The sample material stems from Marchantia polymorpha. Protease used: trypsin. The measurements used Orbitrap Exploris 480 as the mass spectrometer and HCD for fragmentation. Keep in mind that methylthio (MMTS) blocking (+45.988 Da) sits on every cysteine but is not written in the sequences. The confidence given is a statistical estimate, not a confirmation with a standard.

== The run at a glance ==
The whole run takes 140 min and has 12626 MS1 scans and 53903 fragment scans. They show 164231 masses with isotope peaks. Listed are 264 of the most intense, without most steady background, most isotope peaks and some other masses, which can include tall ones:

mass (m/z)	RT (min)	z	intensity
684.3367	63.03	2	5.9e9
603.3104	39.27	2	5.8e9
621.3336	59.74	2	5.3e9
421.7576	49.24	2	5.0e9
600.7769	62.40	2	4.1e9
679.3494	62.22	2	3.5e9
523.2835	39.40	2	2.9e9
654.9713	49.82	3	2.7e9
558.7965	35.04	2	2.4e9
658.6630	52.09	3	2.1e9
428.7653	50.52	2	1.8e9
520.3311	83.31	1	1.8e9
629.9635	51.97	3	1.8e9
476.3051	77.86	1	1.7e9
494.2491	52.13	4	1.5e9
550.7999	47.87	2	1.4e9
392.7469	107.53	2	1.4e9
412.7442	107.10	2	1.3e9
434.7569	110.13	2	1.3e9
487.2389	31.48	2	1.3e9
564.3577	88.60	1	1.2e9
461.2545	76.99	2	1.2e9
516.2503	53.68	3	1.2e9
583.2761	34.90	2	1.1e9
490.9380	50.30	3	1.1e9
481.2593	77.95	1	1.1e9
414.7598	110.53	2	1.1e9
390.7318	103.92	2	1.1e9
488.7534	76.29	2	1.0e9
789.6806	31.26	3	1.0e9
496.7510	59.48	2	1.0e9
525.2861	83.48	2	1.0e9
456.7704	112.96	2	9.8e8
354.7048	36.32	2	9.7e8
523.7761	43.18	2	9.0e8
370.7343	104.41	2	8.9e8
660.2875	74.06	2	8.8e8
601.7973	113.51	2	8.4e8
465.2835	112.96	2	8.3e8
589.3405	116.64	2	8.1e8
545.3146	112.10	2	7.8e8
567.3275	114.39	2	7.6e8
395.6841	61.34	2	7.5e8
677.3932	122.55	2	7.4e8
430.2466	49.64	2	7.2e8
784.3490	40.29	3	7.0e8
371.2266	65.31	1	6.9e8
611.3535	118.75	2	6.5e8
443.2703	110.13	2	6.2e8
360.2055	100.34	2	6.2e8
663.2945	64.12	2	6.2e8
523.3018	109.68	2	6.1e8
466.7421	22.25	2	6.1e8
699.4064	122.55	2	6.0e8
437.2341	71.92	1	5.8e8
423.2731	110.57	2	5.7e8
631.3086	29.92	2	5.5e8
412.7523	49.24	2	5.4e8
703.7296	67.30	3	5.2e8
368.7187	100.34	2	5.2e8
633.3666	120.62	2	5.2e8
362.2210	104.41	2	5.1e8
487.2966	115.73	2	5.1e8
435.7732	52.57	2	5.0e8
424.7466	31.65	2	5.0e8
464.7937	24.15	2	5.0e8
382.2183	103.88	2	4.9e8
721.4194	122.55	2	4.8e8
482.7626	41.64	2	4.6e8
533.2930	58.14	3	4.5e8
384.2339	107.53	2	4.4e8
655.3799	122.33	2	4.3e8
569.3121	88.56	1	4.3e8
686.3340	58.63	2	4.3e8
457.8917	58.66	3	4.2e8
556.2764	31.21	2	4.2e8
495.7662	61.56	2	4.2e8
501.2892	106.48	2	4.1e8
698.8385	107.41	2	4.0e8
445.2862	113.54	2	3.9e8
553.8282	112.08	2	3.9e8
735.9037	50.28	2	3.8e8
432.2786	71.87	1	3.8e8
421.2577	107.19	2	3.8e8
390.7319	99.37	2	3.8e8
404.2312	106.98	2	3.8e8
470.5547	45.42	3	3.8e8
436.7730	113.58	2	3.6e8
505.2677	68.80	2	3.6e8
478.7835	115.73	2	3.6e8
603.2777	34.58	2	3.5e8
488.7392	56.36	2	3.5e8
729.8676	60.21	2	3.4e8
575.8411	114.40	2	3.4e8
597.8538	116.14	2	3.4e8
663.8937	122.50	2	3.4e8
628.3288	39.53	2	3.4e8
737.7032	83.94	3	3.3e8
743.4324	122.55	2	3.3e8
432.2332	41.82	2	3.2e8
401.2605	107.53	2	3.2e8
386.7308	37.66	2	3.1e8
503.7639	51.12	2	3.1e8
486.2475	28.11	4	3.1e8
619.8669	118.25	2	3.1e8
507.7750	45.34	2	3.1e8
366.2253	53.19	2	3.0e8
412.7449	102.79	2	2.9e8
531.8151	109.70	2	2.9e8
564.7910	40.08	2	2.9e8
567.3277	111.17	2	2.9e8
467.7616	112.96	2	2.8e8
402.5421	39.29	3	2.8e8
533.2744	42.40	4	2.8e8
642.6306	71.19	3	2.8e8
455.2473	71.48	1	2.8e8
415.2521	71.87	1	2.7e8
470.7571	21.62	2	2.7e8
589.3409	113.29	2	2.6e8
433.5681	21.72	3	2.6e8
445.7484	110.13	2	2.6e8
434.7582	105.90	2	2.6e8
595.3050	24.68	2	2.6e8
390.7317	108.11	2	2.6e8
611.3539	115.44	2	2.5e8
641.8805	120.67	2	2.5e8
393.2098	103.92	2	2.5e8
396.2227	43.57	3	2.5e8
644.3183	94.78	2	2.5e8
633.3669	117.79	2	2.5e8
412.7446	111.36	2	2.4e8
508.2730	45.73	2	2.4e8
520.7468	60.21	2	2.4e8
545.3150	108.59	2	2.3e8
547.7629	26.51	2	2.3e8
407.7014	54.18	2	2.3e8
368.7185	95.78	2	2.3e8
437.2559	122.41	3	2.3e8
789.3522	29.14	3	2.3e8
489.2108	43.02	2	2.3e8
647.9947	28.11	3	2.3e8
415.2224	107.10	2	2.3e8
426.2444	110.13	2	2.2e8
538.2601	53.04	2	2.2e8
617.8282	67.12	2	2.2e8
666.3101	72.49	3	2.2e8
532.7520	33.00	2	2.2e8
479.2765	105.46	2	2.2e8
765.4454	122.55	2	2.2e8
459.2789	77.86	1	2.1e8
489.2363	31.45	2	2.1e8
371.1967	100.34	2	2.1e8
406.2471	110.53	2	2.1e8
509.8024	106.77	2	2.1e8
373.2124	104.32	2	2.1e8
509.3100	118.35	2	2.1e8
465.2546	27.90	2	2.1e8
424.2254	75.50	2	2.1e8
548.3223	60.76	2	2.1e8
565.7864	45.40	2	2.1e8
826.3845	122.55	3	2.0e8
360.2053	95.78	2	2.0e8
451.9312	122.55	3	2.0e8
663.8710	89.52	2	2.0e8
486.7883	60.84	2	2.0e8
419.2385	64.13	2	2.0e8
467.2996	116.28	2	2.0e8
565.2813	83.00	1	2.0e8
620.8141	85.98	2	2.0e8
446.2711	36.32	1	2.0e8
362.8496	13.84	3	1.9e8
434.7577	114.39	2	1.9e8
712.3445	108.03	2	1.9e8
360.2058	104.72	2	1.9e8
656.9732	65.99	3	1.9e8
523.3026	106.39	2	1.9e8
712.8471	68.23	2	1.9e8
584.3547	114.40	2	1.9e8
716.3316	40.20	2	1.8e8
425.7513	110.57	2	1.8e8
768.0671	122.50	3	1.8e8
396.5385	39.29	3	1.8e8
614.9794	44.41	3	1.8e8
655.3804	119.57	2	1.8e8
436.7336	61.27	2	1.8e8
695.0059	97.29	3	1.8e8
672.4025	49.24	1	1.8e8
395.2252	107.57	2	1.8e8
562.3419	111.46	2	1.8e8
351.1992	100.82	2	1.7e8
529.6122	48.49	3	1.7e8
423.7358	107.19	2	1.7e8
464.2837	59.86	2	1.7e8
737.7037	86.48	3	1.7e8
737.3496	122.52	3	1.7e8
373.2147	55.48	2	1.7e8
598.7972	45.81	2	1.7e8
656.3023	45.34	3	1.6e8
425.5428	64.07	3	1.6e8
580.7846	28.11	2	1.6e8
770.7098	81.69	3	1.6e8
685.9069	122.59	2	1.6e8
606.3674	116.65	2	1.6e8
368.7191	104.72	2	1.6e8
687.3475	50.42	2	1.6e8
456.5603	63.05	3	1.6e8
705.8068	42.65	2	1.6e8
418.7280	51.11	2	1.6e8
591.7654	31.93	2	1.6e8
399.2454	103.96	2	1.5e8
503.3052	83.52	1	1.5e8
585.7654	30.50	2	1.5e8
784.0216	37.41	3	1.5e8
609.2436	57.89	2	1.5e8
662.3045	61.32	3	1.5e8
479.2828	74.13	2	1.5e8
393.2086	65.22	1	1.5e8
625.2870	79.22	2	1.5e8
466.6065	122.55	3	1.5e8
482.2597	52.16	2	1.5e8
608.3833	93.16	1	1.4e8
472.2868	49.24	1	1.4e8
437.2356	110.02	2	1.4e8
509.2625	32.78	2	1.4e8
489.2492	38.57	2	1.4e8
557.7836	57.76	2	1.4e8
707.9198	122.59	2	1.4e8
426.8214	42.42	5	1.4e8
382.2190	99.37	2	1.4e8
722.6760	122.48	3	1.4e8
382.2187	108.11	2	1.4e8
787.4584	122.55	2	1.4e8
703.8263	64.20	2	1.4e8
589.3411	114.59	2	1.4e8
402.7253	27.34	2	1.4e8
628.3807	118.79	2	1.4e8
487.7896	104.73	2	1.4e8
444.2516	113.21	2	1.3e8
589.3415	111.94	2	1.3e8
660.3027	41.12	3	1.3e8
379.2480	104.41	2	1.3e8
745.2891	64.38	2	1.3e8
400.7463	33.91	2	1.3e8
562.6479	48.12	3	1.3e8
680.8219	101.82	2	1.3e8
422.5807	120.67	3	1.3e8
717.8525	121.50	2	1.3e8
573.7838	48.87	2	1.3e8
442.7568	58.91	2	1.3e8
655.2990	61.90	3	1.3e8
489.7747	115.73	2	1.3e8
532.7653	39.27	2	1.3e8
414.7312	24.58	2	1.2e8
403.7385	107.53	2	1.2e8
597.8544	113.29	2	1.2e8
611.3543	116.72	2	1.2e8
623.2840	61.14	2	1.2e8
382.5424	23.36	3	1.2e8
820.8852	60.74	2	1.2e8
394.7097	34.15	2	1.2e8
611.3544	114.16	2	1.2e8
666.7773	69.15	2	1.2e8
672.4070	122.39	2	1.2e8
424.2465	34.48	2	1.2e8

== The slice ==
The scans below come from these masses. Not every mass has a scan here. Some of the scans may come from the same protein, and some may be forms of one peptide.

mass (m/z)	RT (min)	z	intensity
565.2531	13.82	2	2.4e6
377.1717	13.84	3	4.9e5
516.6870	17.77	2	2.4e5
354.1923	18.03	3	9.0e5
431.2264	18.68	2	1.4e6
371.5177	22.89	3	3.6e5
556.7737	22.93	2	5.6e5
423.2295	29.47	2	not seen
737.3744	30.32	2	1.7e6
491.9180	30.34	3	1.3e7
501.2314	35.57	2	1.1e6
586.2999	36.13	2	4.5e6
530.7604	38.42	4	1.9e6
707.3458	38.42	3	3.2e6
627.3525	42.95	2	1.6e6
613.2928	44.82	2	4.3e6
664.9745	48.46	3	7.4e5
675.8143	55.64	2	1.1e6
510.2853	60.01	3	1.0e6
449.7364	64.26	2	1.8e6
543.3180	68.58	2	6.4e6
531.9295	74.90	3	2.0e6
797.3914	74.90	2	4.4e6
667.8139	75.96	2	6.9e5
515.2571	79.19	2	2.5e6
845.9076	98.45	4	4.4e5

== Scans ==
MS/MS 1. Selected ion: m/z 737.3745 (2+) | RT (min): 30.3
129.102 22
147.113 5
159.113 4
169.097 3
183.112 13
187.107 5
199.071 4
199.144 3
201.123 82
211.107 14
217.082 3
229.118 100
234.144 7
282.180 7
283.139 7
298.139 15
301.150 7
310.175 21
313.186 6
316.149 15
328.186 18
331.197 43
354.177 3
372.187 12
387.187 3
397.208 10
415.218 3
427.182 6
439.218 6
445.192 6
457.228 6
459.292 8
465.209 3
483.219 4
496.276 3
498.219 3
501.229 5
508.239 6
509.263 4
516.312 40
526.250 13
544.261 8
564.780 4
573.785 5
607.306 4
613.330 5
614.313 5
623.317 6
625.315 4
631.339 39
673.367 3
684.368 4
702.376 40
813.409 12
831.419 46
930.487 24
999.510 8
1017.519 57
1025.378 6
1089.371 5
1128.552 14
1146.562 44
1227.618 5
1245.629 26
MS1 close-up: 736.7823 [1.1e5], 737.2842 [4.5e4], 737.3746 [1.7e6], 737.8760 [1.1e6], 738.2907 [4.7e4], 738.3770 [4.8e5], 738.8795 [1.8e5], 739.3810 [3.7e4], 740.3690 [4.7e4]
Putative peptide: EVVESVEAN[Deamidated]GKPSK
How sure: very strong, 99%
Protein: RRM domain-containing protein (AXG93_412s1230, A0A176VMV3)
What each peak is: {"y1-18": 129.102, "y1": 147.113, "internal-SV-28": 159.113, "internal-SV-18": 169.097, "internal-SV": 187.107, "internal-ES-18": 199.071, "internal-VV": 199.144, "a2": 201.123, "b2-18": 211.107, "internal-ES": 217.082, "b2": 229.118, "y2": 234.144, "internal-VES-18": 298.139, "internal-N[Deamidated]GK": 301.150, "b3-18": 310.175, "y3-18": 313.186, "internal-VES": 316.149, "b3": 328.186, "y3": 331.197, "internal-AN[Deamidated]GK": 372.187, "internal-SVEA": 387.187, "internal-VVES": 415.218, "b4-18": 439.218, "internal-ESVE": 445.192, "b4": 457.228, "y4": 459.292, "y10(2+)": 509.263, "y5": 516.312, "b5-18": 526.250, "b5": 544.261, "y11-18(2+)": 564.780, "y11(2+)": 573.785, "y6-18": 613.330, "y6-17": 614.313, "y12(2+)": 623.317, "b6-18": 625.315, "y6": 631.339, "y7-18": 684.368, "y7": 702.376, "y8-18": 813.409, "y8": 831.419, "y9": 930.487, "y10-18": 999.510, "y10": 1017.519, "y11-18": 1128.552, "y11": 1146.562, "y12-18": 1227.618, "y12": 1245.629}

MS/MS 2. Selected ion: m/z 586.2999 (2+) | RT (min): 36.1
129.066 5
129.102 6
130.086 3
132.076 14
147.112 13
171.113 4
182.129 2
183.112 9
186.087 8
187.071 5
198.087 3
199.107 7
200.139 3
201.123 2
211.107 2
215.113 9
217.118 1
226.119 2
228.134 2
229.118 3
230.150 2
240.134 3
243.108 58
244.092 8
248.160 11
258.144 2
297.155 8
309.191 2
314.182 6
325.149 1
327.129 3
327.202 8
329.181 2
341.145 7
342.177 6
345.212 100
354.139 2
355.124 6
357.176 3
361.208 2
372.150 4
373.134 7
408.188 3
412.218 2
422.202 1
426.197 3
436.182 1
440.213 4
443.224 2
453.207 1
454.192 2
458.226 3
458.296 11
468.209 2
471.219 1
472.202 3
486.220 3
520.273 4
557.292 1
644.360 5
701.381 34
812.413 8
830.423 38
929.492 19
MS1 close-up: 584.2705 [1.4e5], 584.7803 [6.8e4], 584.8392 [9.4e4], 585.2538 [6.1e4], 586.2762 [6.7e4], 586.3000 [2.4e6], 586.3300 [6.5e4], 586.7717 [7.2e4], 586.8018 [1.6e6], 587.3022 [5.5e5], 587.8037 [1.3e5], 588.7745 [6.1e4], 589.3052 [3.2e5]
Putative peptide: GGQVEGGEIPTK
How sure: very strong, 99%
Protein: RRM domain-containing protein (AXG93_412s1230, A0A176VMV3)
What each peak is: {"y1-18": 129.102, "y1-17": 130.086, "y1": 147.112, "internal-PT-28": 171.113, "internal-GQ": 186.087, "internal-EG": 187.071, "internal-PT": 199.107, "internal-QV-28": 200.139, "internal-VE-28": 201.123, "internal-VE-18": 211.107, "a3": 215.113, "internal-QV": 228.134, "internal-VE": 229.118, "y2-18": 230.150, "b3": 243.108, "internal-EGG": 244.092, "y2": 248.160, "a4": 314.182, "b4-17": 325.149, "y3-18": 327.202, "b4": 342.177, "y3": 345.212, "internal-QVE": 357.176, "internal-EGGE": 373.134, "a5": 443.224, "b5-18": 453.207, "b5-17": 454.192, "y4": 458.296, "b5": 471.219, "y10-18(2+)": 520.273, "y6": 644.360, "y7": 701.381, "y8-18": 812.413, "y8": 830.423, "y9": 929.492}

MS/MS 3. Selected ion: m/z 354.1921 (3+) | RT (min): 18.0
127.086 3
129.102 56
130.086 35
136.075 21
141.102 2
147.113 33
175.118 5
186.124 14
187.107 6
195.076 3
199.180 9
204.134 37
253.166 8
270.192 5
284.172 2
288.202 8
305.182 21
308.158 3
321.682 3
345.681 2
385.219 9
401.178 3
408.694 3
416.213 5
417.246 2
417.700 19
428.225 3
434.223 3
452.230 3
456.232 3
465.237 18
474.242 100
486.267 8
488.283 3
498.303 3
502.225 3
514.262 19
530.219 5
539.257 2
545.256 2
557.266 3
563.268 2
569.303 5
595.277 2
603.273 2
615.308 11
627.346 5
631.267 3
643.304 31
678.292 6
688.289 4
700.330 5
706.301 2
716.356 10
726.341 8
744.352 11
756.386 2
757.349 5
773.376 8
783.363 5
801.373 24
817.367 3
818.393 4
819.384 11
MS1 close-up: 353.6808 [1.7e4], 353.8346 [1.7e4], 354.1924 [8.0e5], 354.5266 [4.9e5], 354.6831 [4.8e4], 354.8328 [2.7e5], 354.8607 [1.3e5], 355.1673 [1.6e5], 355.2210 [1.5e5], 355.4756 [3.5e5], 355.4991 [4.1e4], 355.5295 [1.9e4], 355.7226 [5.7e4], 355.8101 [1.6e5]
Putative peptide: ILRDEETGK
How sure: very strong, 99%
Protein: RRM domain-containing protein (AXG93_412s1230, A0A176VMV3)
What each peak is: {"y1-18": 129.102, "y1-17": 130.086, "y1": 147.113, "y2-18": 186.124, "y2-17": 187.107, "a2": 199.180, "y2": 204.134, "internal-LR": 270.192, "y3": 305.182, "internal-LRD": 385.219, "internal-RDE": 401.178, "y7-18(2+)": 408.694, "y4-18": 416.213, "y7(2+)": 417.700, "y4": 434.223, "y8-18(2+)": 465.237, "y8(2+)": 474.242, "b4": 498.303, "internal-LRDE": 514.262, "internal-RDEE": 530.219, "y5-18": 545.256, "y5": 563.268, "b5": 627.346, "y6": 678.292, "b6": 756.386, "y7-17": 817.367}

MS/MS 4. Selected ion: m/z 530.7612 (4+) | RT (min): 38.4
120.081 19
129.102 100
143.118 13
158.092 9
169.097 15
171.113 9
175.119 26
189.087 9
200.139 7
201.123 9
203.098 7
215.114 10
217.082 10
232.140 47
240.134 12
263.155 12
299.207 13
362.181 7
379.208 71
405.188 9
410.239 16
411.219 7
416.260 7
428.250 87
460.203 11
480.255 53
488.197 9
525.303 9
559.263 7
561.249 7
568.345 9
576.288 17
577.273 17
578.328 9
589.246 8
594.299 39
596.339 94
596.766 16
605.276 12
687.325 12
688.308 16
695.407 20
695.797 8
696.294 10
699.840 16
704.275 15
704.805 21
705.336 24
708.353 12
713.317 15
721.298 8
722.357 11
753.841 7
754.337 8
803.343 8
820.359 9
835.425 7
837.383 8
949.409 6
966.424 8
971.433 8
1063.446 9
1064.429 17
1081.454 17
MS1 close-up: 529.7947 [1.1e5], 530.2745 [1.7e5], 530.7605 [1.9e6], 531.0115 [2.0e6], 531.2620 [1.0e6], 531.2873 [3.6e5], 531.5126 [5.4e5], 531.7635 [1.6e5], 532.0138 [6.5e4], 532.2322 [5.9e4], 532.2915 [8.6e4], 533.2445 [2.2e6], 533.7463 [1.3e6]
Putative peptide: KAVEPAVSEKDEDQNTFGR
How sure: very strong, 99%
Protein: RRM domain-containing protein (AXG93_412s1230, A0A176VMV3)
What each peak is: {"imm F": 120.081, "internal-AV-28": 143.118, "y1-17": 158.092, "internal-PA": 169.097, "internal-AV": 171.113, "y1": 175.119, "internal-SE-28": 189.087, "b2": 200.139, "y2-17": 215.114, "internal-SE": 217.082, "y2": 232.140, "b5(2+)": 263.155, "b3": 299.207, "y3-17": 362.181, "y3": 379.208, "b4-18": 410.239, "b4-17": 411.219, "b4": 428.250, "internal-SEKD": 460.203, "y4": 480.255, "internal-KDED": 488.197, "b5": 525.303, "a6": 568.345, "y5-18": 576.288, "y5-17": 577.273, "b6-18": 578.328, "y5": 594.299, "b6": 596.339, "y10-17(2+)": 596.766, "y10(2+)": 605.276, "b7": 695.407, "b13(2+)": 699.840, "y12-17(2+)": 704.805, "y6-17": 705.336, "y12(2+)": 713.317, "y6": 722.357, "y13-18(2+)": 753.841, "y13-17(2+)": 754.337, "y7-17": 820.359, "y7": 837.383, "y8": 966.424, "y9-18": 1063.446, "y9-17": 1064.429, "y9": 1081.454}

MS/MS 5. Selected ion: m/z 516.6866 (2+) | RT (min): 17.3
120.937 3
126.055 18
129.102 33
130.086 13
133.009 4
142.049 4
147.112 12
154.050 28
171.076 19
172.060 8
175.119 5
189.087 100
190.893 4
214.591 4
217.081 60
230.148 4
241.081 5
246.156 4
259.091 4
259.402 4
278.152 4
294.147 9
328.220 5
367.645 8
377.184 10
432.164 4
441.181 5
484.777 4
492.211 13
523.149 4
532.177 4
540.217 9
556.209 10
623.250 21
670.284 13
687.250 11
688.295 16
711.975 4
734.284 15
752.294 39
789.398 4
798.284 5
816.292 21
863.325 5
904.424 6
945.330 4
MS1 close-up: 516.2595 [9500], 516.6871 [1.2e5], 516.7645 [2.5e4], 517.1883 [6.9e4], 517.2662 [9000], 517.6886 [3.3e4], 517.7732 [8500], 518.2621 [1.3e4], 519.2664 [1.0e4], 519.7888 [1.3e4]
Putative peptide: SEEMDM[Oxidation]M[Oxidation]K
How sure: strong, 95%
Protein: RRM domain-containing protein (AXG93_412s1230, A0A176VMV3)
What each peak is: {"y1-18": 129.102, "y1-17": 130.086, "y1": 147.112, "a2": 189.087, "b2": 217.081, "y2-64": 230.148, "internal-EE-18": 241.081, "internal-EE": 259.091, "y2": 294.147, "y3-64": 377.184, "y3": 441.181, "y4-64": 492.211, "internal-EMDM[Oxidation]": 523.149, "y4": 556.209, "y5-64": 623.250, "y5": 687.250, "y6-64": 752.294, "y6-18": 798.284, "y6": 816.292, "y7": 945.330}

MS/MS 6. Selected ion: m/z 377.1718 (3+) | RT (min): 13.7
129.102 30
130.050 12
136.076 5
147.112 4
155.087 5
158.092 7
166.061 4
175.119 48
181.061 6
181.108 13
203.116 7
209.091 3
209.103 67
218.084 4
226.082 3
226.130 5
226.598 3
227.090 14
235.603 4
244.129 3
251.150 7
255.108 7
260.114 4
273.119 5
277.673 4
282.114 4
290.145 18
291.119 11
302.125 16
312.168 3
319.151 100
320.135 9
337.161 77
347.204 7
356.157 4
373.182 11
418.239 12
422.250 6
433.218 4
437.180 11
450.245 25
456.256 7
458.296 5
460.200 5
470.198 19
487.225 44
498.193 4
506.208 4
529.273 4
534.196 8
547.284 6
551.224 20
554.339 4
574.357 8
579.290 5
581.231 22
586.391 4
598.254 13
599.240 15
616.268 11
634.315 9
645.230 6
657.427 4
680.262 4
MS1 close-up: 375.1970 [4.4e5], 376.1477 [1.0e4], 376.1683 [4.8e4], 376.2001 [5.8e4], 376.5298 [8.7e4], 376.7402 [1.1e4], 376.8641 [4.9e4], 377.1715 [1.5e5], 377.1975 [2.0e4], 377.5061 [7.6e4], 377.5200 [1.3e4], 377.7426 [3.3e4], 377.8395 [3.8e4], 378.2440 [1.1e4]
Putative peptide: HAQLENM[Oxidation]DR
How sure: very strong, 99%
Protein: RRM domain-containing protein (AXG93_412s1230, A0A176VMV3)
What each peak is: {"y1-17": 158.092, "y1": 175.119, "a2": 181.108, "b2": 209.103, "y2-17": 273.119, "y2": 290.145, "b3-18": 319.151, "b3-17": 320.135, "b3": 337.161, "y3-64": 373.182, "a4": 422.250, "b4-17": 433.218, "y3": 437.180, "b4": 450.245, "y4-64": 487.225, "y4-17": 534.196, "y4": 551.224, "b5": 579.290, "y5-64": 616.268, "y5": 680.262}
Probably mixed in: DKLHSEAATR [z=3] - b2 244.129, y3 347.204, y4 418.239, y5 547.284, y6 634.315

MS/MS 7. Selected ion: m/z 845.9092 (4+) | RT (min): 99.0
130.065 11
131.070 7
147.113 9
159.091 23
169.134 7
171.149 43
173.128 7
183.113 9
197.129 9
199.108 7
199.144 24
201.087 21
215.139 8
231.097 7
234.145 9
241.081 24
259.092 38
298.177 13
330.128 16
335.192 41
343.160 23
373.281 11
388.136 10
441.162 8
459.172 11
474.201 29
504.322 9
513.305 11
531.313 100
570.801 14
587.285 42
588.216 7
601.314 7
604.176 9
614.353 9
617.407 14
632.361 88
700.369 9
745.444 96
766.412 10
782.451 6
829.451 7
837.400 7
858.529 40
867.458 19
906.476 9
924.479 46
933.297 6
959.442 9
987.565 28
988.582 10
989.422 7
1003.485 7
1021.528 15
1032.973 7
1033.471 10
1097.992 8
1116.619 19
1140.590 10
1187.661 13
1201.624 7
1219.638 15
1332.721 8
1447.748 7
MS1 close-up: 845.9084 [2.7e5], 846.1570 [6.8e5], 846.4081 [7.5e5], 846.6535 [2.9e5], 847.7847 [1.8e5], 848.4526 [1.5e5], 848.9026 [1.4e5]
Putative peptide: VVSTLHETGPPTLDDDEEEEAEEIITPVTSK
How sure: very strong, 99%
Protein: RRM domain-containing protein (AXG93_412s1230, A0A176VMV3)
What each peak is: {"y1": 147.113, "internal-PV-28": 169.134, "a2": 171.149, "internal-PV": 197.129, "internal-PT": 199.108, "b2": 199.144, "internal-EA": 201.087, "internal-TL": 215.139, "internal-ET": 231.097, "y2": 234.145, "internal-EE-18": 241.081, "internal-EE": 259.092, "internal-TPV": 298.177, "internal-EEA": 330.128, "y3": 335.192, "internal-EEE": 388.136, "internal-LDDD": 459.172, "y5-18": 513.305, "y5": 531.313, "b12-18(2+)": 601.314, "y6-18": 614.353, "y6": 632.361, "y7": 745.444, "b7": 766.412, "y8": 858.529, "b8": 867.458, "b9-18": 906.476, "b9": 924.479, "b18-18(2+)": 959.442, "y9": 987.565, "b10": 1021.528, "b19(2+)": 1032.973, "b19(2+) M+1": 1033.471, "y10": 1116.619, "y11": 1187.661, "b12-18": 1201.624, "b12": 1219.638, "b13": 1332.721, "b14": 1447.748}

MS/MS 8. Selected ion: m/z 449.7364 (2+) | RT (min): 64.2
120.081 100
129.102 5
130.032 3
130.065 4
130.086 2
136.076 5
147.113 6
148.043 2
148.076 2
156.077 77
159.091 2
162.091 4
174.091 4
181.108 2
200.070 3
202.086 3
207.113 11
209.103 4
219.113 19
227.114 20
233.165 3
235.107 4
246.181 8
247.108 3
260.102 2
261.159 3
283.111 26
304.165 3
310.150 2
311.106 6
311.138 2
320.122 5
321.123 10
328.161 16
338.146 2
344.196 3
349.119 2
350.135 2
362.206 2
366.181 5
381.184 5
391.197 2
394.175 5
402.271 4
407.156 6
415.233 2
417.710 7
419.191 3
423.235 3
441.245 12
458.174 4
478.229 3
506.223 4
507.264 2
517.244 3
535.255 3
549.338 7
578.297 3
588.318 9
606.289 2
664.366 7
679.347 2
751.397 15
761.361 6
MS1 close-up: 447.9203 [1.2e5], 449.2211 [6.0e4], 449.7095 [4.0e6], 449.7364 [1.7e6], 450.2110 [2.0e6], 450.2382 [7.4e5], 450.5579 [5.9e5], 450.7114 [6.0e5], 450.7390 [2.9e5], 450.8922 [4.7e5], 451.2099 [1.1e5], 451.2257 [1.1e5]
Putative peptide: FSDFGVVK
How sure: strong, 90%
Protein: RRM domain-containing protein (AXG93_412s1230, A0A176VMV3)
What each peak is: {"imm F": 120.081, "y1-18": 129.102, "y1-17": 130.086, "y1": 147.113, "a2": 207.113, "b2": 235.107, "y2": 246.181, "internal-FGV": 304.165, "internal-DFG": 320.122, "b3": 350.135, "y4": 402.271, "internal-SDFG": 407.156, "internal-DFGV": 419.191, "y5": 549.338, "y6": 664.366, "y7": 751.397}

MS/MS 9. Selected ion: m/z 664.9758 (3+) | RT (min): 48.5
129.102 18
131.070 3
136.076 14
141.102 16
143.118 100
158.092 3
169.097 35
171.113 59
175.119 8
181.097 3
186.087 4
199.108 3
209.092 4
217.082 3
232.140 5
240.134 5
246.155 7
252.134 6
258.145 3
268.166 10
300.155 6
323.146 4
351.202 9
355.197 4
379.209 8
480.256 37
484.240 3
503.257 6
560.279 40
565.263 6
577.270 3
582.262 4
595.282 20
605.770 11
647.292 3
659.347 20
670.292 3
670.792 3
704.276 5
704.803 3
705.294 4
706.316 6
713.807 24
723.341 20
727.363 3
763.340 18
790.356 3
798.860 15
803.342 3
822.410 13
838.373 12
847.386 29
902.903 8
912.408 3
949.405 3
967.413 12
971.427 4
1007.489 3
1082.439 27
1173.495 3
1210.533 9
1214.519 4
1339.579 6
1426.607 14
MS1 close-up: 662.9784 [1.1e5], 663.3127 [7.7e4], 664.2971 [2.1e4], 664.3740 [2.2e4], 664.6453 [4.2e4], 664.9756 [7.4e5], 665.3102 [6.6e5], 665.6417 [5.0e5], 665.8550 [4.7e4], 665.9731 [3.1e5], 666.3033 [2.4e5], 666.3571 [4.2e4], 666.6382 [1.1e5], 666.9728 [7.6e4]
Compared with scan 4, the neutral mass is about 127.11 Da lighter. The peaks in common include scan 4's y1, y2, y3 and y4.
Putative peptide: AVEPAVSEKDEDQN[Deamidated]TFGR
How sure: very strong, 99%
Protein: RRM domain-containing protein (AXG93_412s1230, A0A176VMV3)
What each peak is: {"internal-PA-28": 141.102, "a2": 143.118, "y1-17": 158.092, "internal-PA": 169.097, "b2": 171.113, "y1": 175.119, "internal-SE": 217.082, "y2": 232.140, "internal-EK-18": 240.134, "internal-EK": 258.145, "internal-PAV": 268.166, "b3": 300.155, "internal-PAVS": 355.197, "y3": 379.209, "y4": 480.256, "internal-PAVSE": 484.240, "y15(3+)": 565.263, "y5-18": 577.270, "y5": 595.282, "y10(2+)": 605.770, "y11(2+)": 670.292, "y11(2+) M+1": 670.792, "y12-18(2+)": 704.803, "y12-17(2+)": 705.294, "y6-17": 706.316, "y12(2+)": 713.807, "y6": 723.341, "y13(2+)": 763.340, "y14(2+)": 798.860, "y7": 838.373, "y15(2+)": 847.386, "y16-18(2+)": 902.903, "y8-18": 949.405, "y8": 967.413, "y9": 1082.439, "y10": 1210.533, "y11": 1339.579, "y12": 1426.607}

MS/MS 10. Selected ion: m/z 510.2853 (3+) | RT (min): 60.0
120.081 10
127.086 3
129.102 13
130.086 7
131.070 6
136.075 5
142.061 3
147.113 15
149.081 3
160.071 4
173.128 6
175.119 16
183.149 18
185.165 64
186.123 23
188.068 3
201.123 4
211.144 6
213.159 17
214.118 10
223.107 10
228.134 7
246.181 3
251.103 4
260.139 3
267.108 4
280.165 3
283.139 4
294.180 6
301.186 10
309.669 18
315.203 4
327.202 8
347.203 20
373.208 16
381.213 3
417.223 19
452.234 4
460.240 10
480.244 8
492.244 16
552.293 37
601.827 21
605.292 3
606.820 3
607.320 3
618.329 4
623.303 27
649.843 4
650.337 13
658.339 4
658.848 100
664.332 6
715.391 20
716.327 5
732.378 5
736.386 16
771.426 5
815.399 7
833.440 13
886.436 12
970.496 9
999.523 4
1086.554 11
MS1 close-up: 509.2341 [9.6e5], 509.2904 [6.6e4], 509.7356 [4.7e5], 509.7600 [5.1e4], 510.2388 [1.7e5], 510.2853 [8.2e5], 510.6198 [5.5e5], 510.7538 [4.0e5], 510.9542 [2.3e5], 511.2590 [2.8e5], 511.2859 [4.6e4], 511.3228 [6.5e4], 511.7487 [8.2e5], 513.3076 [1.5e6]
Putative peptide: VINVSLAVDRDTAR
How sure: very strong, 99%
Protein: RRM domain-containing protein (AXG93_412s1230, A0A176VMV3)
What each peak is: {"internal-SL-28": 173.128, "y1": 175.119, "a2": 185.165, "internal-NV-28": 186.123, "internal-SL": 201.123, "b2": 213.159, "internal-NV": 214.118, "y4-17(2+)": 223.107, "internal-IN": 228.134, "y5(2+)": 309.669, "b3": 327.202, "y3": 347.203, "y8(2+)": 452.234, "y10(2+)": 552.293, "y11(2+)": 601.827, "y5": 618.329, "y12-18(2+)": 649.843, "y12-17(2+)": 650.337, "y12(2+)": 658.848, "y13(2+)": 715.391, "y6-17": 716.327, "y7-17": 815.399, "y8-17": 886.436, "y9-17": 999.523, "y10-17": 1086.554}

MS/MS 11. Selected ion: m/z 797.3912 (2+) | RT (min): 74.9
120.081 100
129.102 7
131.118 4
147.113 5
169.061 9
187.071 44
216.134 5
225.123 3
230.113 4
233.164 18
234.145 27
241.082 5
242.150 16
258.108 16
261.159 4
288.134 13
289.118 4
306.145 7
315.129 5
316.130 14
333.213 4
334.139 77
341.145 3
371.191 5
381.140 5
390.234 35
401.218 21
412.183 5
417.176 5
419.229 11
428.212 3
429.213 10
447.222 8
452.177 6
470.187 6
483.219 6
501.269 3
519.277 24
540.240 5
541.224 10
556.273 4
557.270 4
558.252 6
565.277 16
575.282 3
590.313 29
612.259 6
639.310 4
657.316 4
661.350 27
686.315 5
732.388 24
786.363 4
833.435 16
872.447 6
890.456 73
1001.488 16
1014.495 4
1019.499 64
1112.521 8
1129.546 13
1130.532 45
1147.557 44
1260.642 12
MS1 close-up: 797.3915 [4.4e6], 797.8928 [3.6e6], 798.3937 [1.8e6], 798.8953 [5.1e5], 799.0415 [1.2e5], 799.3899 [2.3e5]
Putative peptide: EGFIQEGTAAAEGVSK
How sure: very strong, 99%
Protein: RRM domain-containing protein (AXG93_412s1230, A0A176VMV3)
What each peak is: {"imm F": 120.081, "y1-18": 129.102, "y1": 147.113, "b2-18": 169.061, "b2": 187.071, "y2-18": 216.134, "internal-GTA": 230.113, "internal-FI-28": 233.164, "y2": 234.145, "internal-IQ": 242.150, "internal-QE": 258.108, "internal-FI": 261.159, "a3": 306.145, "internal-QEG": 315.129, "b3-18": 316.130, "y3": 333.213, "b3": 334.139, "internal-IQE": 371.191, "y4": 390.234, "a4": 419.229, "internal-IQEG": 428.212, "b4-18": 429.213, "b4": 447.222, "y5-18": 501.269, "y5": 519.277, "b5-18": 557.270, "b5-17": 558.252, "y12-18(2+)": 565.277, "b5": 575.282, "y6": 590.313, "y7": 661.350, "b6-18": 686.315, "y8": 732.388, "y9": 833.435, "y10-18": 872.447, "y10": 890.456, "y11-18": 1001.488, "y11": 1019.499, "y12-18": 1129.546, "y12-17": 1130.532, "y12": 1147.557, "y13": 1260.642}

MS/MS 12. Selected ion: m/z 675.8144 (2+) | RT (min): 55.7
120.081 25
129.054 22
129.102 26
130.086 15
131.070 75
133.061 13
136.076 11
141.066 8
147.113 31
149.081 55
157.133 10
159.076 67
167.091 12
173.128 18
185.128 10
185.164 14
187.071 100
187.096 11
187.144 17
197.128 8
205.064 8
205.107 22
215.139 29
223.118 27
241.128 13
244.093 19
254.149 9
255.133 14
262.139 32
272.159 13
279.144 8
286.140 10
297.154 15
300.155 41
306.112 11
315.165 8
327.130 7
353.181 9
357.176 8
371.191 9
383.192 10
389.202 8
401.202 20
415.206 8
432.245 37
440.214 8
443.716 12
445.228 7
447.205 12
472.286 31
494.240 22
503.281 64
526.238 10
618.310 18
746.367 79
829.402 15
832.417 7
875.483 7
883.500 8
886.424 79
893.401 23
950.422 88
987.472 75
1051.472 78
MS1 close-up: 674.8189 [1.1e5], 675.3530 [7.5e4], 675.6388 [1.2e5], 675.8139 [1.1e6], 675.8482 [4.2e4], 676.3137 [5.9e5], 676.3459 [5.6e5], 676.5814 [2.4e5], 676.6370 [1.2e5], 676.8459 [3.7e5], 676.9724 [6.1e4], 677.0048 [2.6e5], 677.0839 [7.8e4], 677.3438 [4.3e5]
Putative peptide: DALTGM[Oxidation]AGDAGLDK
How sure: very strong, 99%
Protein: RRM domain-containing protein (AXG93_412s1230, A0A176VMV3)
What each peak is: {"y1-18": 129.102, "y1-17": 130.086, "y1": 147.113, "internal-AL-28": 157.133, "a2": 159.076, "internal-AL": 185.128, "b2": 187.071, "internal-LT-28": 187.144, "internal-LT-18": 197.128, "internal-GM[Oxidation]": 205.064, "internal-LT": 215.139, "internal-AGD": 244.093, "y2": 262.139, "a3": 272.159, "internal-GLD": 286.140, "b3": 300.155, "internal-TGM[Oxidation]": 306.112, "internal-DAGL": 357.176, "b4-18": 383.192, "b4": 401.202, "y9-64(2+)": 415.206, "y4": 432.245, "b5-18": 440.214, "y9(2+)": 447.205, "y11-64(2+)": 494.240, "y5": 503.281, "y11(2+)": 526.238, "y6": 618.310, "y8": 746.367, "y9-64": 829.402, "y10-64": 886.424, "y9": 893.401, "y10": 950.422, "y11-64": 987.472, "y11": 1051.472}

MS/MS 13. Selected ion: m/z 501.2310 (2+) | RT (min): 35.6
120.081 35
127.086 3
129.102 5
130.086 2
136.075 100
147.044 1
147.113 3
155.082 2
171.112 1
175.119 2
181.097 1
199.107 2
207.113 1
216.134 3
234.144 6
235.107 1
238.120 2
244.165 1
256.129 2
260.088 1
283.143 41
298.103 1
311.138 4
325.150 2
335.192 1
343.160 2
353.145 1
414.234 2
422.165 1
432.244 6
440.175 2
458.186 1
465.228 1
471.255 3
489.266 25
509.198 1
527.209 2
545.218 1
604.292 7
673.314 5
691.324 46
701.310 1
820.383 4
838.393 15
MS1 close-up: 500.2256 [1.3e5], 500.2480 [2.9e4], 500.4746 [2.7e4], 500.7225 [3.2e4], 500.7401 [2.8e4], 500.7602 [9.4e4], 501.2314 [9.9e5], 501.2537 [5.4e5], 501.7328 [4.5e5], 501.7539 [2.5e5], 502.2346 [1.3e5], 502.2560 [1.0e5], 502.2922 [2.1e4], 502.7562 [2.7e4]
Putative peptide: YFSDGPTSK
How sure: very strong, 99%
Protein: RRM domain-containing protein (AXG93_412s1230, A0A176VMV3)
What each peak is: {"imm F": 120.081, "internal-GP-28": 127.086, "y1-18": 129.102, "y1-17": 130.086, "imm Y": 136.075, "y1": 147.113, "internal-GP": 155.082, "internal-PT-28": 171.112, "internal-PT-18": 181.097, "internal-PT": 199.107, "internal-FS-28": 207.113, "y2-18": 216.134, "y2": 234.144, "internal-FS": 235.107, "internal-GPT-18": 238.120, "internal-GPT": 256.129, "internal-SDG": 260.088, "a2": 283.143, "b2": 311.138, "y3": 335.192, "internal-GPTS": 343.160, "y4-18": 414.234, "y4": 432.244, "y5-18": 471.255, "y5": 489.266, "y6": 604.292, "y7-18": 673.314, "y7": 691.324, "y8-18": 820.383, "y8": 838.393}

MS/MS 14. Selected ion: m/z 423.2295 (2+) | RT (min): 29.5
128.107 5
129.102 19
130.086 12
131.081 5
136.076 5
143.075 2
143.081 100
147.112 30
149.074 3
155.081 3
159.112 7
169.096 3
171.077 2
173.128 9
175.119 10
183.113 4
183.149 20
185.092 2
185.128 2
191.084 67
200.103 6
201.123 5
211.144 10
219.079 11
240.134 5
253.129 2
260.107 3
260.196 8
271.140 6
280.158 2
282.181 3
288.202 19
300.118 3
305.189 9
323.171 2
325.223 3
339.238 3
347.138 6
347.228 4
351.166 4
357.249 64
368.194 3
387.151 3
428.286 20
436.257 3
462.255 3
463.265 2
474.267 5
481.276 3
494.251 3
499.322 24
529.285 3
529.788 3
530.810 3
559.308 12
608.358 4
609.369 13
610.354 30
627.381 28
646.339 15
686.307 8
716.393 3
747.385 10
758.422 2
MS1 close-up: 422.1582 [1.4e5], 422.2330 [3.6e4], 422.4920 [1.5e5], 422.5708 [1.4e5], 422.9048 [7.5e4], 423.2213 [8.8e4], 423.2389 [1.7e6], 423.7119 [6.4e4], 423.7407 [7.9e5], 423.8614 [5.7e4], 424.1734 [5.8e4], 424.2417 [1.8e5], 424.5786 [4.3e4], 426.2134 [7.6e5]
Putative peptide: SMQAAPIK
How sure: very strong, 99%
Protein: RRM domain-containing protein (AXG93_412s1230, A0A176VMV3)
What each peak is: {"y1-18": 129.102, "y1-17": 130.086, "internal-AA": 143.081, "y1": 147.112, "internal-AP": 169.096, "internal-PI-28": 183.149, "a2": 191.084, "internal-QA": 200.103, "internal-PI": 211.144, "b2": 219.079, "internal-AAP": 240.134, "internal-MQ": 260.107, "y2": 260.196, "internal-QAA": 271.140, "internal-API": 282.181, "y3-18": 339.238, "b3": 347.138, "y3": 357.249, "internal-QAAP": 368.194, "y4": 428.286, "y5": 499.322, "y6-17": 610.354, "y6": 627.381, "y7": 758.422}

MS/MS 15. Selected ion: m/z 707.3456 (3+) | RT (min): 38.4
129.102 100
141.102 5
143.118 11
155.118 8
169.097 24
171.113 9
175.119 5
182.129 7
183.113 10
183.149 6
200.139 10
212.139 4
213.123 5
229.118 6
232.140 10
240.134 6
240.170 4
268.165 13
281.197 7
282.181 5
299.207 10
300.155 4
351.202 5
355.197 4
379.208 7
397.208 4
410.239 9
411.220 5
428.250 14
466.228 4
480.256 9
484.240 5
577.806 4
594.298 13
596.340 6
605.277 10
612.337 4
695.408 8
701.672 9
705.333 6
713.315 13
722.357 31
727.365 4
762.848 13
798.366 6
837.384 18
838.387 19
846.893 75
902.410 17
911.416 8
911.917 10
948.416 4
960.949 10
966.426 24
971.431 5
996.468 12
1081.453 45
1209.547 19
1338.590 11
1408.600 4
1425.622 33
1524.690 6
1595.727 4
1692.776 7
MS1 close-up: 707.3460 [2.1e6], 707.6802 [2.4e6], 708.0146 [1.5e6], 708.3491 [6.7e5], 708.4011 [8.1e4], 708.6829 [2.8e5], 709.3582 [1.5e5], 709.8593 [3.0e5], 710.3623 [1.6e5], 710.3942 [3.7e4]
The same neutral mass as scan 4, at another charge and at about the same time. The peaks in common include scan 4's y4, y5, y6, y7, y8, y9, y10(2+) and y12(2+).
Putative peptide: KAVEPAVSEKDEDQNTFGR
How sure: very strong, 99%
Protein: RRM domain-containing protein (AXG93_412s1230, A0A176VMV3)
What each peak is: {"b3-18(2+)": 141.102, "internal-AV-28": 143.118, "internal-PA": 169.097, "internal-AV": 171.113, "y1": 175.119, "b2-18": 182.129, "b2-17": 183.113, "b2": 200.139, "internal-VE": 229.118, "y2": 232.140, "internal-PAV": 268.165, "b3-18": 281.197, "b3-17": 282.181, "b3": 299.207, "internal-AVE": 300.155, "internal-PAVS": 355.197, "y3": 379.208, "internal-AVEP": 397.208, "b4-18": 410.239, "b4-17": 411.220, "b4": 428.250, "y4": 480.256, "internal-PAVSE": 484.240, "b11(2+)": 577.806, "y5": 594.298, "b6": 596.340, "y10(2+)": 605.277, "internal-PAVSEK": 612.337, "b7": 695.408, "parent-17(3+)": 701.672, "y6-17": 705.333, "y12(2+)": 713.315, "y6": 722.357, "y13(2+)": 762.848, "y14(2+)": 798.366, "y7": 837.384, "y15-17(2+)": 838.387, "y15(2+)": 846.893, "y16-18(2+)": 902.410, "y16(2+)": 911.416, "y16(2+) M+1": 911.917, "y8-18": 948.416, "y17(2+)": 960.949, "y8": 966.426, "y18(2+)": 996.468, "y9": 1081.453, "y10": 1209.547, "y11": 1338.590, "y12-17": 1408.600, "y12": 1425.622, "y13": 1524.690, "y14": 1595.727, "y15": 1692.776}

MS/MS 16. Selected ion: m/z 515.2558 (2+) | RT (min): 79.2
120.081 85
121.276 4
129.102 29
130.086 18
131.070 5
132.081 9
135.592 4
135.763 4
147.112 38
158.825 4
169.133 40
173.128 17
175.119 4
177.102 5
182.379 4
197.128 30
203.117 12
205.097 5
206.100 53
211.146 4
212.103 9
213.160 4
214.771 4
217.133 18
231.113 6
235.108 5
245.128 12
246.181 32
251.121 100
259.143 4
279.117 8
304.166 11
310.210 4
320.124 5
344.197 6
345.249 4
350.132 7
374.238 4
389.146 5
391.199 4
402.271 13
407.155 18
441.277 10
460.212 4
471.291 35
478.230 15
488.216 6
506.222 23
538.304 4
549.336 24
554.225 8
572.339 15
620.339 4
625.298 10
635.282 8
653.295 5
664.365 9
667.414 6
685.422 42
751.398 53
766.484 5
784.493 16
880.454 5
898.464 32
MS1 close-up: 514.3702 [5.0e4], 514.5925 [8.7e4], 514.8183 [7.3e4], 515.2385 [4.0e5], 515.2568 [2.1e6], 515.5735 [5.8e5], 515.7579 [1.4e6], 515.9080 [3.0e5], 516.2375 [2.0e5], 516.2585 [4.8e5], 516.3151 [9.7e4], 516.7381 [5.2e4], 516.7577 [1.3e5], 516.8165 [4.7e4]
Relative to scan 8, this peptide measures about 131.04 Da heavier. The peaks in common include scan 8's y1, y2, y4, y5, y6 and y7.
Putative peptide: MFSDFGVVK
How sure: very strong, 99%
Protein: RRM domain-containing protein (AXG93_412s1230, A0A176VMV3)
What each peak is: {"imm F": 120.081, "y1-18": 129.102, "y1-17": 130.086, "y1": 147.112, "internal-FG-28": 177.102, "internal-FG": 205.097, "internal-FS": 235.108, "y2": 246.181, "a2": 251.121, "b2": 279.117, "internal-FGV": 304.166, "internal-DFG": 320.124, "y3": 345.249, "internal-FSD": 350.132, "y4": 402.271, "internal-SDFG": 407.155, "y5": 549.336, "y6": 664.365, "y7": 751.398, "y8-18": 880.454, "y8": 898.464}

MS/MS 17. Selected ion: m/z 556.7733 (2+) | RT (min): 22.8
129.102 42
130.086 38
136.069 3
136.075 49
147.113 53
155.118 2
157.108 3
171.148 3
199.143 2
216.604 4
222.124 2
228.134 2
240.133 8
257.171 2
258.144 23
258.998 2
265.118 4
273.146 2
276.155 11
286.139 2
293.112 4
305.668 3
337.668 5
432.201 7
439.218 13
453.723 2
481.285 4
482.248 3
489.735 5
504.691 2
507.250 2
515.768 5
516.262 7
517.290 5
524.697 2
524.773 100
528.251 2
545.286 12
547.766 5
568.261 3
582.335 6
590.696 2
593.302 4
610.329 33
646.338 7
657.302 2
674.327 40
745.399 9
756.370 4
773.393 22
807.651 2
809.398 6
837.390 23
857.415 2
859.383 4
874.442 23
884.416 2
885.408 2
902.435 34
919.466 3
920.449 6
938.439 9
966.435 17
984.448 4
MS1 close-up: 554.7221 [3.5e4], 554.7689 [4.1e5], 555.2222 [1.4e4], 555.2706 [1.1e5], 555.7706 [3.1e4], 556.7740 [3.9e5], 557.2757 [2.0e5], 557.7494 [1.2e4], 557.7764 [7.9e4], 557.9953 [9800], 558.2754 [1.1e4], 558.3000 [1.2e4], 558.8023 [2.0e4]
Putative peptide: RQM[Oxidation]LEYEK
How sure: very strong, 99%
Protein: RRM domain-containing protein (AXG93_412s1230, A0A176VMV3)
What each peak is: {"y1-18": 129.102, "y1-17": 130.086, "imm Y": 136.075, "y1": 147.113, "a2": 257.171, "y2-18": 258.144, "internal-EY-28": 265.118, "b4(2+)": 273.146, "y2": 276.155, "internal-EY": 293.112, "b5(2+)": 337.668, "b3": 432.201, "y3": 439.218, "b4-64": 481.285, "a4": 517.290, "parent-64(2+)": 524.773, "b4": 545.286, "parent-18(2+)": 547.766, "y4": 568.261, "b5-64": 610.329, "b5-17": 657.302, "b5": 674.327, "b6-64": 773.393, "a6": 809.398, "b6": 837.390, "b7-64": 902.435, "a7": 938.439, "b7": 966.435}

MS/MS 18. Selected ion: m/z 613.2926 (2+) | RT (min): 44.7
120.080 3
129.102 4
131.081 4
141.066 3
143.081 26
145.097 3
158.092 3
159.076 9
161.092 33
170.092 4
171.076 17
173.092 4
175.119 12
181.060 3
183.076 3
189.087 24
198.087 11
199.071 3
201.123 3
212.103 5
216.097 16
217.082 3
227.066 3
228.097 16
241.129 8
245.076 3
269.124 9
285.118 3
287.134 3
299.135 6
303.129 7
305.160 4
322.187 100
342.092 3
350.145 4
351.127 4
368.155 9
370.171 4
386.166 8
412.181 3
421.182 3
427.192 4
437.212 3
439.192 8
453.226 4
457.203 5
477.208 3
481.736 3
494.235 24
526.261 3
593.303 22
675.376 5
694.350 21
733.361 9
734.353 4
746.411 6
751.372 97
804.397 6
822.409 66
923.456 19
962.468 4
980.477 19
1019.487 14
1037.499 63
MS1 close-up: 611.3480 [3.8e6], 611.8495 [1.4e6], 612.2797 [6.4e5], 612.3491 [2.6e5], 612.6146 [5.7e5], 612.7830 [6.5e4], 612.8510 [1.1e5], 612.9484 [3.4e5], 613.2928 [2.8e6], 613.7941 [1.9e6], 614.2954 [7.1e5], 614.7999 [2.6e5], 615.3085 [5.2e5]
Putative peptide: STGGTAGTVGDFR
How sure: very strong, 99%
Protein: RRM domain-containing protein (AXG93_412s1230, A0A176VMV3)
What each peak is: {"imm F": 120.080, "internal-TG-28": 131.081, "internal-TG-18": 141.066, "internal-TA-28": 145.097, "y1-17": 158.092, "internal-TG": 159.076, "a2": 161.092, "b2-18": 171.076, "internal-TA": 173.092, "y1": 175.119, "b2": 189.087, "internal-TGG-18": 198.087, "internal-TV": 201.123, "internal-TGG": 216.097, "b3-18": 228.097, "b4-18": 285.118, "internal-GGTA": 287.134, "b4": 303.129, "y2-17": 305.160, "y2": 322.187, "b5-18": 386.166, "y3": 437.212, "y9-18(2+)": 453.226, "b6-18": 457.203, "y4-17": 477.208, "y10-18(2+)": 481.736, "y4": 494.235, "y5": 593.303, "y6": 694.350, "y7-18": 733.361, "y7": 751.372, "y8-18": 804.397, "y8": 822.409, "y9": 923.456, "y10-18": 962.468, "y10": 980.477, "y11-18": 1019.487, "y11": 1037.499}

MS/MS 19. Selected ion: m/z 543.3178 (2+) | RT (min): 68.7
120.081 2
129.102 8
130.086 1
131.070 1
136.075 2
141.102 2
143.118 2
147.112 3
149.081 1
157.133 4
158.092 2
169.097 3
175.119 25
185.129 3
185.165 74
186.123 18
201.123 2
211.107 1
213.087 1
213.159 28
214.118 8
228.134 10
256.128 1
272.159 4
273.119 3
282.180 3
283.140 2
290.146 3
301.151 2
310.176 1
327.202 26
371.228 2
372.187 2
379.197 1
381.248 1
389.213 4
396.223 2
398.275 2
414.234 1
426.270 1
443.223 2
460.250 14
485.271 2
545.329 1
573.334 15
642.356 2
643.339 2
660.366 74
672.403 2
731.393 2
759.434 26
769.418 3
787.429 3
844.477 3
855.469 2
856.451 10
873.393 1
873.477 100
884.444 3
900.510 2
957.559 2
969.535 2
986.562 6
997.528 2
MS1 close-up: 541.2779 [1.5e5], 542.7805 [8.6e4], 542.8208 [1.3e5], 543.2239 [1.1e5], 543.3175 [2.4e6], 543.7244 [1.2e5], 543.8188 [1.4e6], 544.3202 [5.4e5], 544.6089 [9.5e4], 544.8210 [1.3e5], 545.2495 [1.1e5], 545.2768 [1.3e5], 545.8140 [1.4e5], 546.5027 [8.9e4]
Compared with scan 10, this peptide measures about 443.21 Da lighter. The peaks in common include that scan's b2, b3 and y1.
Putative peptide: VINVSLAVDR
How sure: very strong, 99%
Protein: RRM domain-containing protein (AXG93_412s1230, A0A176VMV3)
What each peak is: {"internal-LA-28": 157.133, "y1-17": 158.092, "y1": 175.119, "internal-LA": 185.129, "a2": 185.165, "internal-NV-28": 186.123, "internal-SL": 201.123, "b2": 213.159, "internal-NV": 214.118, "internal-IN": 228.134, "internal-SLA": 272.159, "y2-17": 273.119, "internal-NVS-18": 283.140, "y2": 290.146, "internal-NVS": 301.151, "b3-17": 310.176, "b3": 327.202, "internal-VSLA": 371.228, "y3-17": 372.187, "y3": 389.213, "a4": 398.275, "internal-INVS": 414.234, "b4": 426.270, "y4-17": 443.223, "y4": 460.250, "y9-17(2+)": 485.271, "y5": 573.334, "y6-18": 642.356, "y6-17": 643.339, "y6": 660.366, "y7": 759.434, "y8-18": 855.469, "y8-17": 856.451, "y8": 873.477, "y9-17": 969.535, "y9": 986.562}

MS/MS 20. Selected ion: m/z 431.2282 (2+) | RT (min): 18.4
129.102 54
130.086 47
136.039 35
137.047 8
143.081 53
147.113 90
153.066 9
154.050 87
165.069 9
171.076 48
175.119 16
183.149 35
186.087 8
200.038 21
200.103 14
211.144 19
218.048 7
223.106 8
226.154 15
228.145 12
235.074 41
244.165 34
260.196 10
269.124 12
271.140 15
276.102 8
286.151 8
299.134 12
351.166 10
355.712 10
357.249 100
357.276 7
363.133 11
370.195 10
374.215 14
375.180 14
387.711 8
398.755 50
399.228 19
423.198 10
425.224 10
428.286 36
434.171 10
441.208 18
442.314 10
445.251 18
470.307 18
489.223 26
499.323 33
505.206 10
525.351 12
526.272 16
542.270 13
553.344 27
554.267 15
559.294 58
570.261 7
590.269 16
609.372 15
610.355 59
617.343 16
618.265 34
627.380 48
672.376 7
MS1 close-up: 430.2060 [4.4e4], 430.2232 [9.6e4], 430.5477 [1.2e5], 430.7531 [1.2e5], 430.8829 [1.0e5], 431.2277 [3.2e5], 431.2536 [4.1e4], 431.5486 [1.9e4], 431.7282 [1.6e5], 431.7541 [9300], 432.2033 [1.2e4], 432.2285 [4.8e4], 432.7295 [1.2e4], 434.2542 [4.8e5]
Relative to scan 14, the neutral mass is about 16.00 Da heavier. Shared peaks include scan 14's y1, y2, y3, y4, y5 and y6. Shifted by that mass: scan 14's b2 to 235.074, b3 to 363.133.
Putative peptide: SM[Oxidation]QAAPIK
How sure: very strong, 99%
Protein: RRM domain-containing protein (AXG93_412s1230, A0A176VMV3)
What each peak is: {"y1-18": 129.102, "y1-17": 130.086, "y1": 147.113, "b2-64": 171.076, "b2": 235.074, "y2": 260.196, "internal-QAA": 271.140, "b3-64": 299.134, "y7-64(2+)": 355.712, "y3": 357.249, "b3": 363.133, "y7(2+)": 387.711, "parent-64(2+)": 399.228, "y4": 428.286, "b4": 434.171, "b5-64": 441.208, "y5": 499.323, "b5": 505.206, "y6-17": 610.355, "y6": 627.380}

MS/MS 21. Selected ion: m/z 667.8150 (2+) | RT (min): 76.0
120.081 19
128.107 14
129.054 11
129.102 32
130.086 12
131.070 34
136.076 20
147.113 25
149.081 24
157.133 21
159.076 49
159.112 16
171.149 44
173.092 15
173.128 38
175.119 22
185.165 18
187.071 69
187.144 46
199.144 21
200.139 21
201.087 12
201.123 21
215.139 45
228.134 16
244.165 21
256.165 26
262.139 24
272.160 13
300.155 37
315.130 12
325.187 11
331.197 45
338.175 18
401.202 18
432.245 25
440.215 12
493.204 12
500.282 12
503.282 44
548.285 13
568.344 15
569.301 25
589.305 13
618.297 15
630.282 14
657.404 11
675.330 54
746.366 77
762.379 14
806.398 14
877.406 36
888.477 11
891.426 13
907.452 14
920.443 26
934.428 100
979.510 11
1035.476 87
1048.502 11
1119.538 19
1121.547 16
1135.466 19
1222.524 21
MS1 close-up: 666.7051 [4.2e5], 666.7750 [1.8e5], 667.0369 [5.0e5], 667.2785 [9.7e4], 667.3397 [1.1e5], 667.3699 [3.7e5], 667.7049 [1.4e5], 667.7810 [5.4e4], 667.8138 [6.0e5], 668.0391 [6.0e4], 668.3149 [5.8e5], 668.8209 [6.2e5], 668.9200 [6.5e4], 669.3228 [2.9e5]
Against scan 12, the neutral mass is about 16.00 Da lighter. The peaks in common include scan 12's b2, b3, b4, y1, y2, y4, y5 and y8. Moved by the same mass: scan 12's y9 to 877.406, y10 to 934.428, y11 to 1035.476.
Putative peptide: DALTGMAGDAGLDK
How sure: very strong, 99%
Protein: RRM domain-containing protein (AXG93_412s1230, A0A176VMV3)
What each peak is: {"y1-18": 129.102, "y1-17": 130.086, "y1": 147.113, "a2": 159.076, "b2": 187.071, "internal-LT-28": 187.144, "internal-LT": 215.139, "y2": 262.139, "a3": 272.160, "b3": 300.155, "internal-AGDA": 315.130, "b4": 401.202, "y4": 432.245, "b5-18": 440.215, "y5": 503.282, "y7": 675.330, "y8": 746.366, "y9": 877.406, "y10": 934.428, "y11": 1035.476}

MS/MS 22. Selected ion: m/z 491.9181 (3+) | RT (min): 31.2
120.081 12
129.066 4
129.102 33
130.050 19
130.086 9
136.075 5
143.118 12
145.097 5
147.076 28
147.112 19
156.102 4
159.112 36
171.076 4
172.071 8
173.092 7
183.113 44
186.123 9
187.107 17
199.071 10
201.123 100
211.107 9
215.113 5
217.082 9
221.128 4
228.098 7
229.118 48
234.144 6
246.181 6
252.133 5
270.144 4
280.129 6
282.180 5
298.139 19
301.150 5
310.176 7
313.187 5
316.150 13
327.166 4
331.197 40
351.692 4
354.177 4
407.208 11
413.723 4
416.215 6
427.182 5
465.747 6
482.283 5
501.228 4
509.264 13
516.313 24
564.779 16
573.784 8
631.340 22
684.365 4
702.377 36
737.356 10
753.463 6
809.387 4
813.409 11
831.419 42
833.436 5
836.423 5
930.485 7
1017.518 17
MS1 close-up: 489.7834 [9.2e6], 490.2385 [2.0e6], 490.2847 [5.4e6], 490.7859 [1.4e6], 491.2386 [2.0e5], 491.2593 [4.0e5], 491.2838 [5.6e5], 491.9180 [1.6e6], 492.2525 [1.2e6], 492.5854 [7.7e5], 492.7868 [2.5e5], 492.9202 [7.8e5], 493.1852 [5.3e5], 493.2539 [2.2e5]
Same neutral mass as scan 1, at another charge. The peaks in common include scan 1's y5, y6, y7, y8, y9, y10, y10(2+) and y11(2+).
Putative peptide: EVVESVEAN[Deamidated]GKPSK
How sure: very strong, 99%
Protein: RRM domain-containing protein (AXG93_412s1230, A0A176VMV3)
What each peak is: {"y1-18": 129.102, "y1-17": 130.086, "y1": 147.112, "internal-SV-28": 159.112, "internal-GK": 186.123, "internal-SV": 187.107, "internal-ES-18": 199.071, "a2": 201.123, "b2-18": 211.107, "internal-ES": 217.082, "b2": 229.118, "y2": 234.144, "internal-VES-18": 298.139, "internal-N[Deamidated]GK": 301.150, "b3-18": 310.176, "y3-18": 313.187, "internal-VES": 316.150, "y3": 331.197, "y7(2+)": 351.692, "y8-18(2+)": 407.208, "y8(2+)": 416.215, "y9(2+)": 465.747, "y10(2+)": 509.264, "y5": 516.313, "y11-18(2+)": 564.779, "y11(2+)": 573.784, "y6": 631.340, "y7-18": 684.365, "y7": 702.377, "y8-18": 813.409, "y8": 831.419, "y9": 930.485, "y10": 1017.518}

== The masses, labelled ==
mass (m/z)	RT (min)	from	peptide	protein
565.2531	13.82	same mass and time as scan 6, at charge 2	HAQLENM[Oxidation]DR	RRM domain-containing protein (A0A176VMV3)
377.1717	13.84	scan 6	HAQLENM[Oxidation]DR	RRM domain-containing protein (A0A176VMV3)
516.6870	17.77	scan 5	SEEMDM[Oxidation]M[Oxidation]K	RRM domain-containing protein (A0A176VMV3)
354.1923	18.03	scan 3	ILRDEETGK	RRM domain-containing protein (A0A176VMV3)
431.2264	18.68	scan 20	SM[Oxidation]QAAPIK	RRM domain-containing protein (A0A176VMV3)
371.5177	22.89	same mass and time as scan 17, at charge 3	RQM[Oxidation]LEYEK	RRM domain-containing protein (A0A176VMV3)
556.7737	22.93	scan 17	RQM[Oxidation]LEYEK	RRM domain-containing protein (A0A176VMV3)
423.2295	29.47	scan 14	SMQAAPIK	RRM domain-containing protein (A0A176VMV3)
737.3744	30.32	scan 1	EVVESVEAN[Deamidated]GKPSK	RRM domain-containing protein (A0A176VMV3)
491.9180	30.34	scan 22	EVVESVEAN[Deamidated]GKPSK	RRM domain-containing protein (A0A176VMV3)
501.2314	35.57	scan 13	YFSDGPTSK	RRM domain-containing protein (A0A176VMV3)
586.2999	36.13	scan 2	GGQVEGGEIPTK	RRM domain-containing protein (A0A176VMV3)
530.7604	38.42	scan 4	KAVEPAVSEKDEDQNTFGR	RRM domain-containing protein (A0A176VMV3)
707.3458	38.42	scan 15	KAVEPAVSEKDEDQNTFGR	RRM domain-containing protein (A0A176VMV3)
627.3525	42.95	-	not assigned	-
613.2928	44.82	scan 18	STGGTAGTVGDFR	RRM domain-containing protein (A0A176VMV3)
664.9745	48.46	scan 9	AVEPAVSEKDEDQN[Deamidated]TFGR	RRM domain-containing protein (A0A176VMV3)
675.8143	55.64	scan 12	DALTGM[Oxidation]AGDAGLDK	RRM domain-containing protein (A0A176VMV3)
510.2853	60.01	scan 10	VINVSLAVDRDTAR	RRM domain-containing protein (A0A176VMV3)
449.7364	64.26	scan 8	FSDFGVVK	RRM domain-containing protein (A0A176VMV3)
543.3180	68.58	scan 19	VINVSLAVDR	RRM domain-containing protein (A0A176VMV3)
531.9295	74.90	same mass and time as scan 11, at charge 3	EGFIQEGTAAAEGVSK	RRM domain-containing protein (A0A176VMV3)
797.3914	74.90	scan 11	EGFIQEGTAAAEGVSK	RRM domain-containing protein (A0A176VMV3)
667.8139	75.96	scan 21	DALTGMAGDAGLDK	RRM domain-containing protein (A0A176VMV3)
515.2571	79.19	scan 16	MFSDFGVVK	RRM domain-containing protein (A0A176VMV3)
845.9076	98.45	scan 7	VVSTLHETGPPTLDDDEEEEAEEIITPVTSK	RRM domain-containing protein (A0A176VMV3)

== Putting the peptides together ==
- Scans 1, 2, 3, 4, 5, 6, 7, 8, 9, 10, 11, 12, 13, 14, 15, 16, 17, 18, 19, 20, 21 and 22: 18 peptides of RRM domain-containing protein (AXG93_412s1230, A0A176VMV3). These scans cover residues 636-652, 658-688, 695-708, 711-729, 748-756, 806-819, 842-857, 863-870, 924-932, 991-998, 1029-1040, 1083-1096, 1213-1221 and 1226-1238 of its 1242 residues.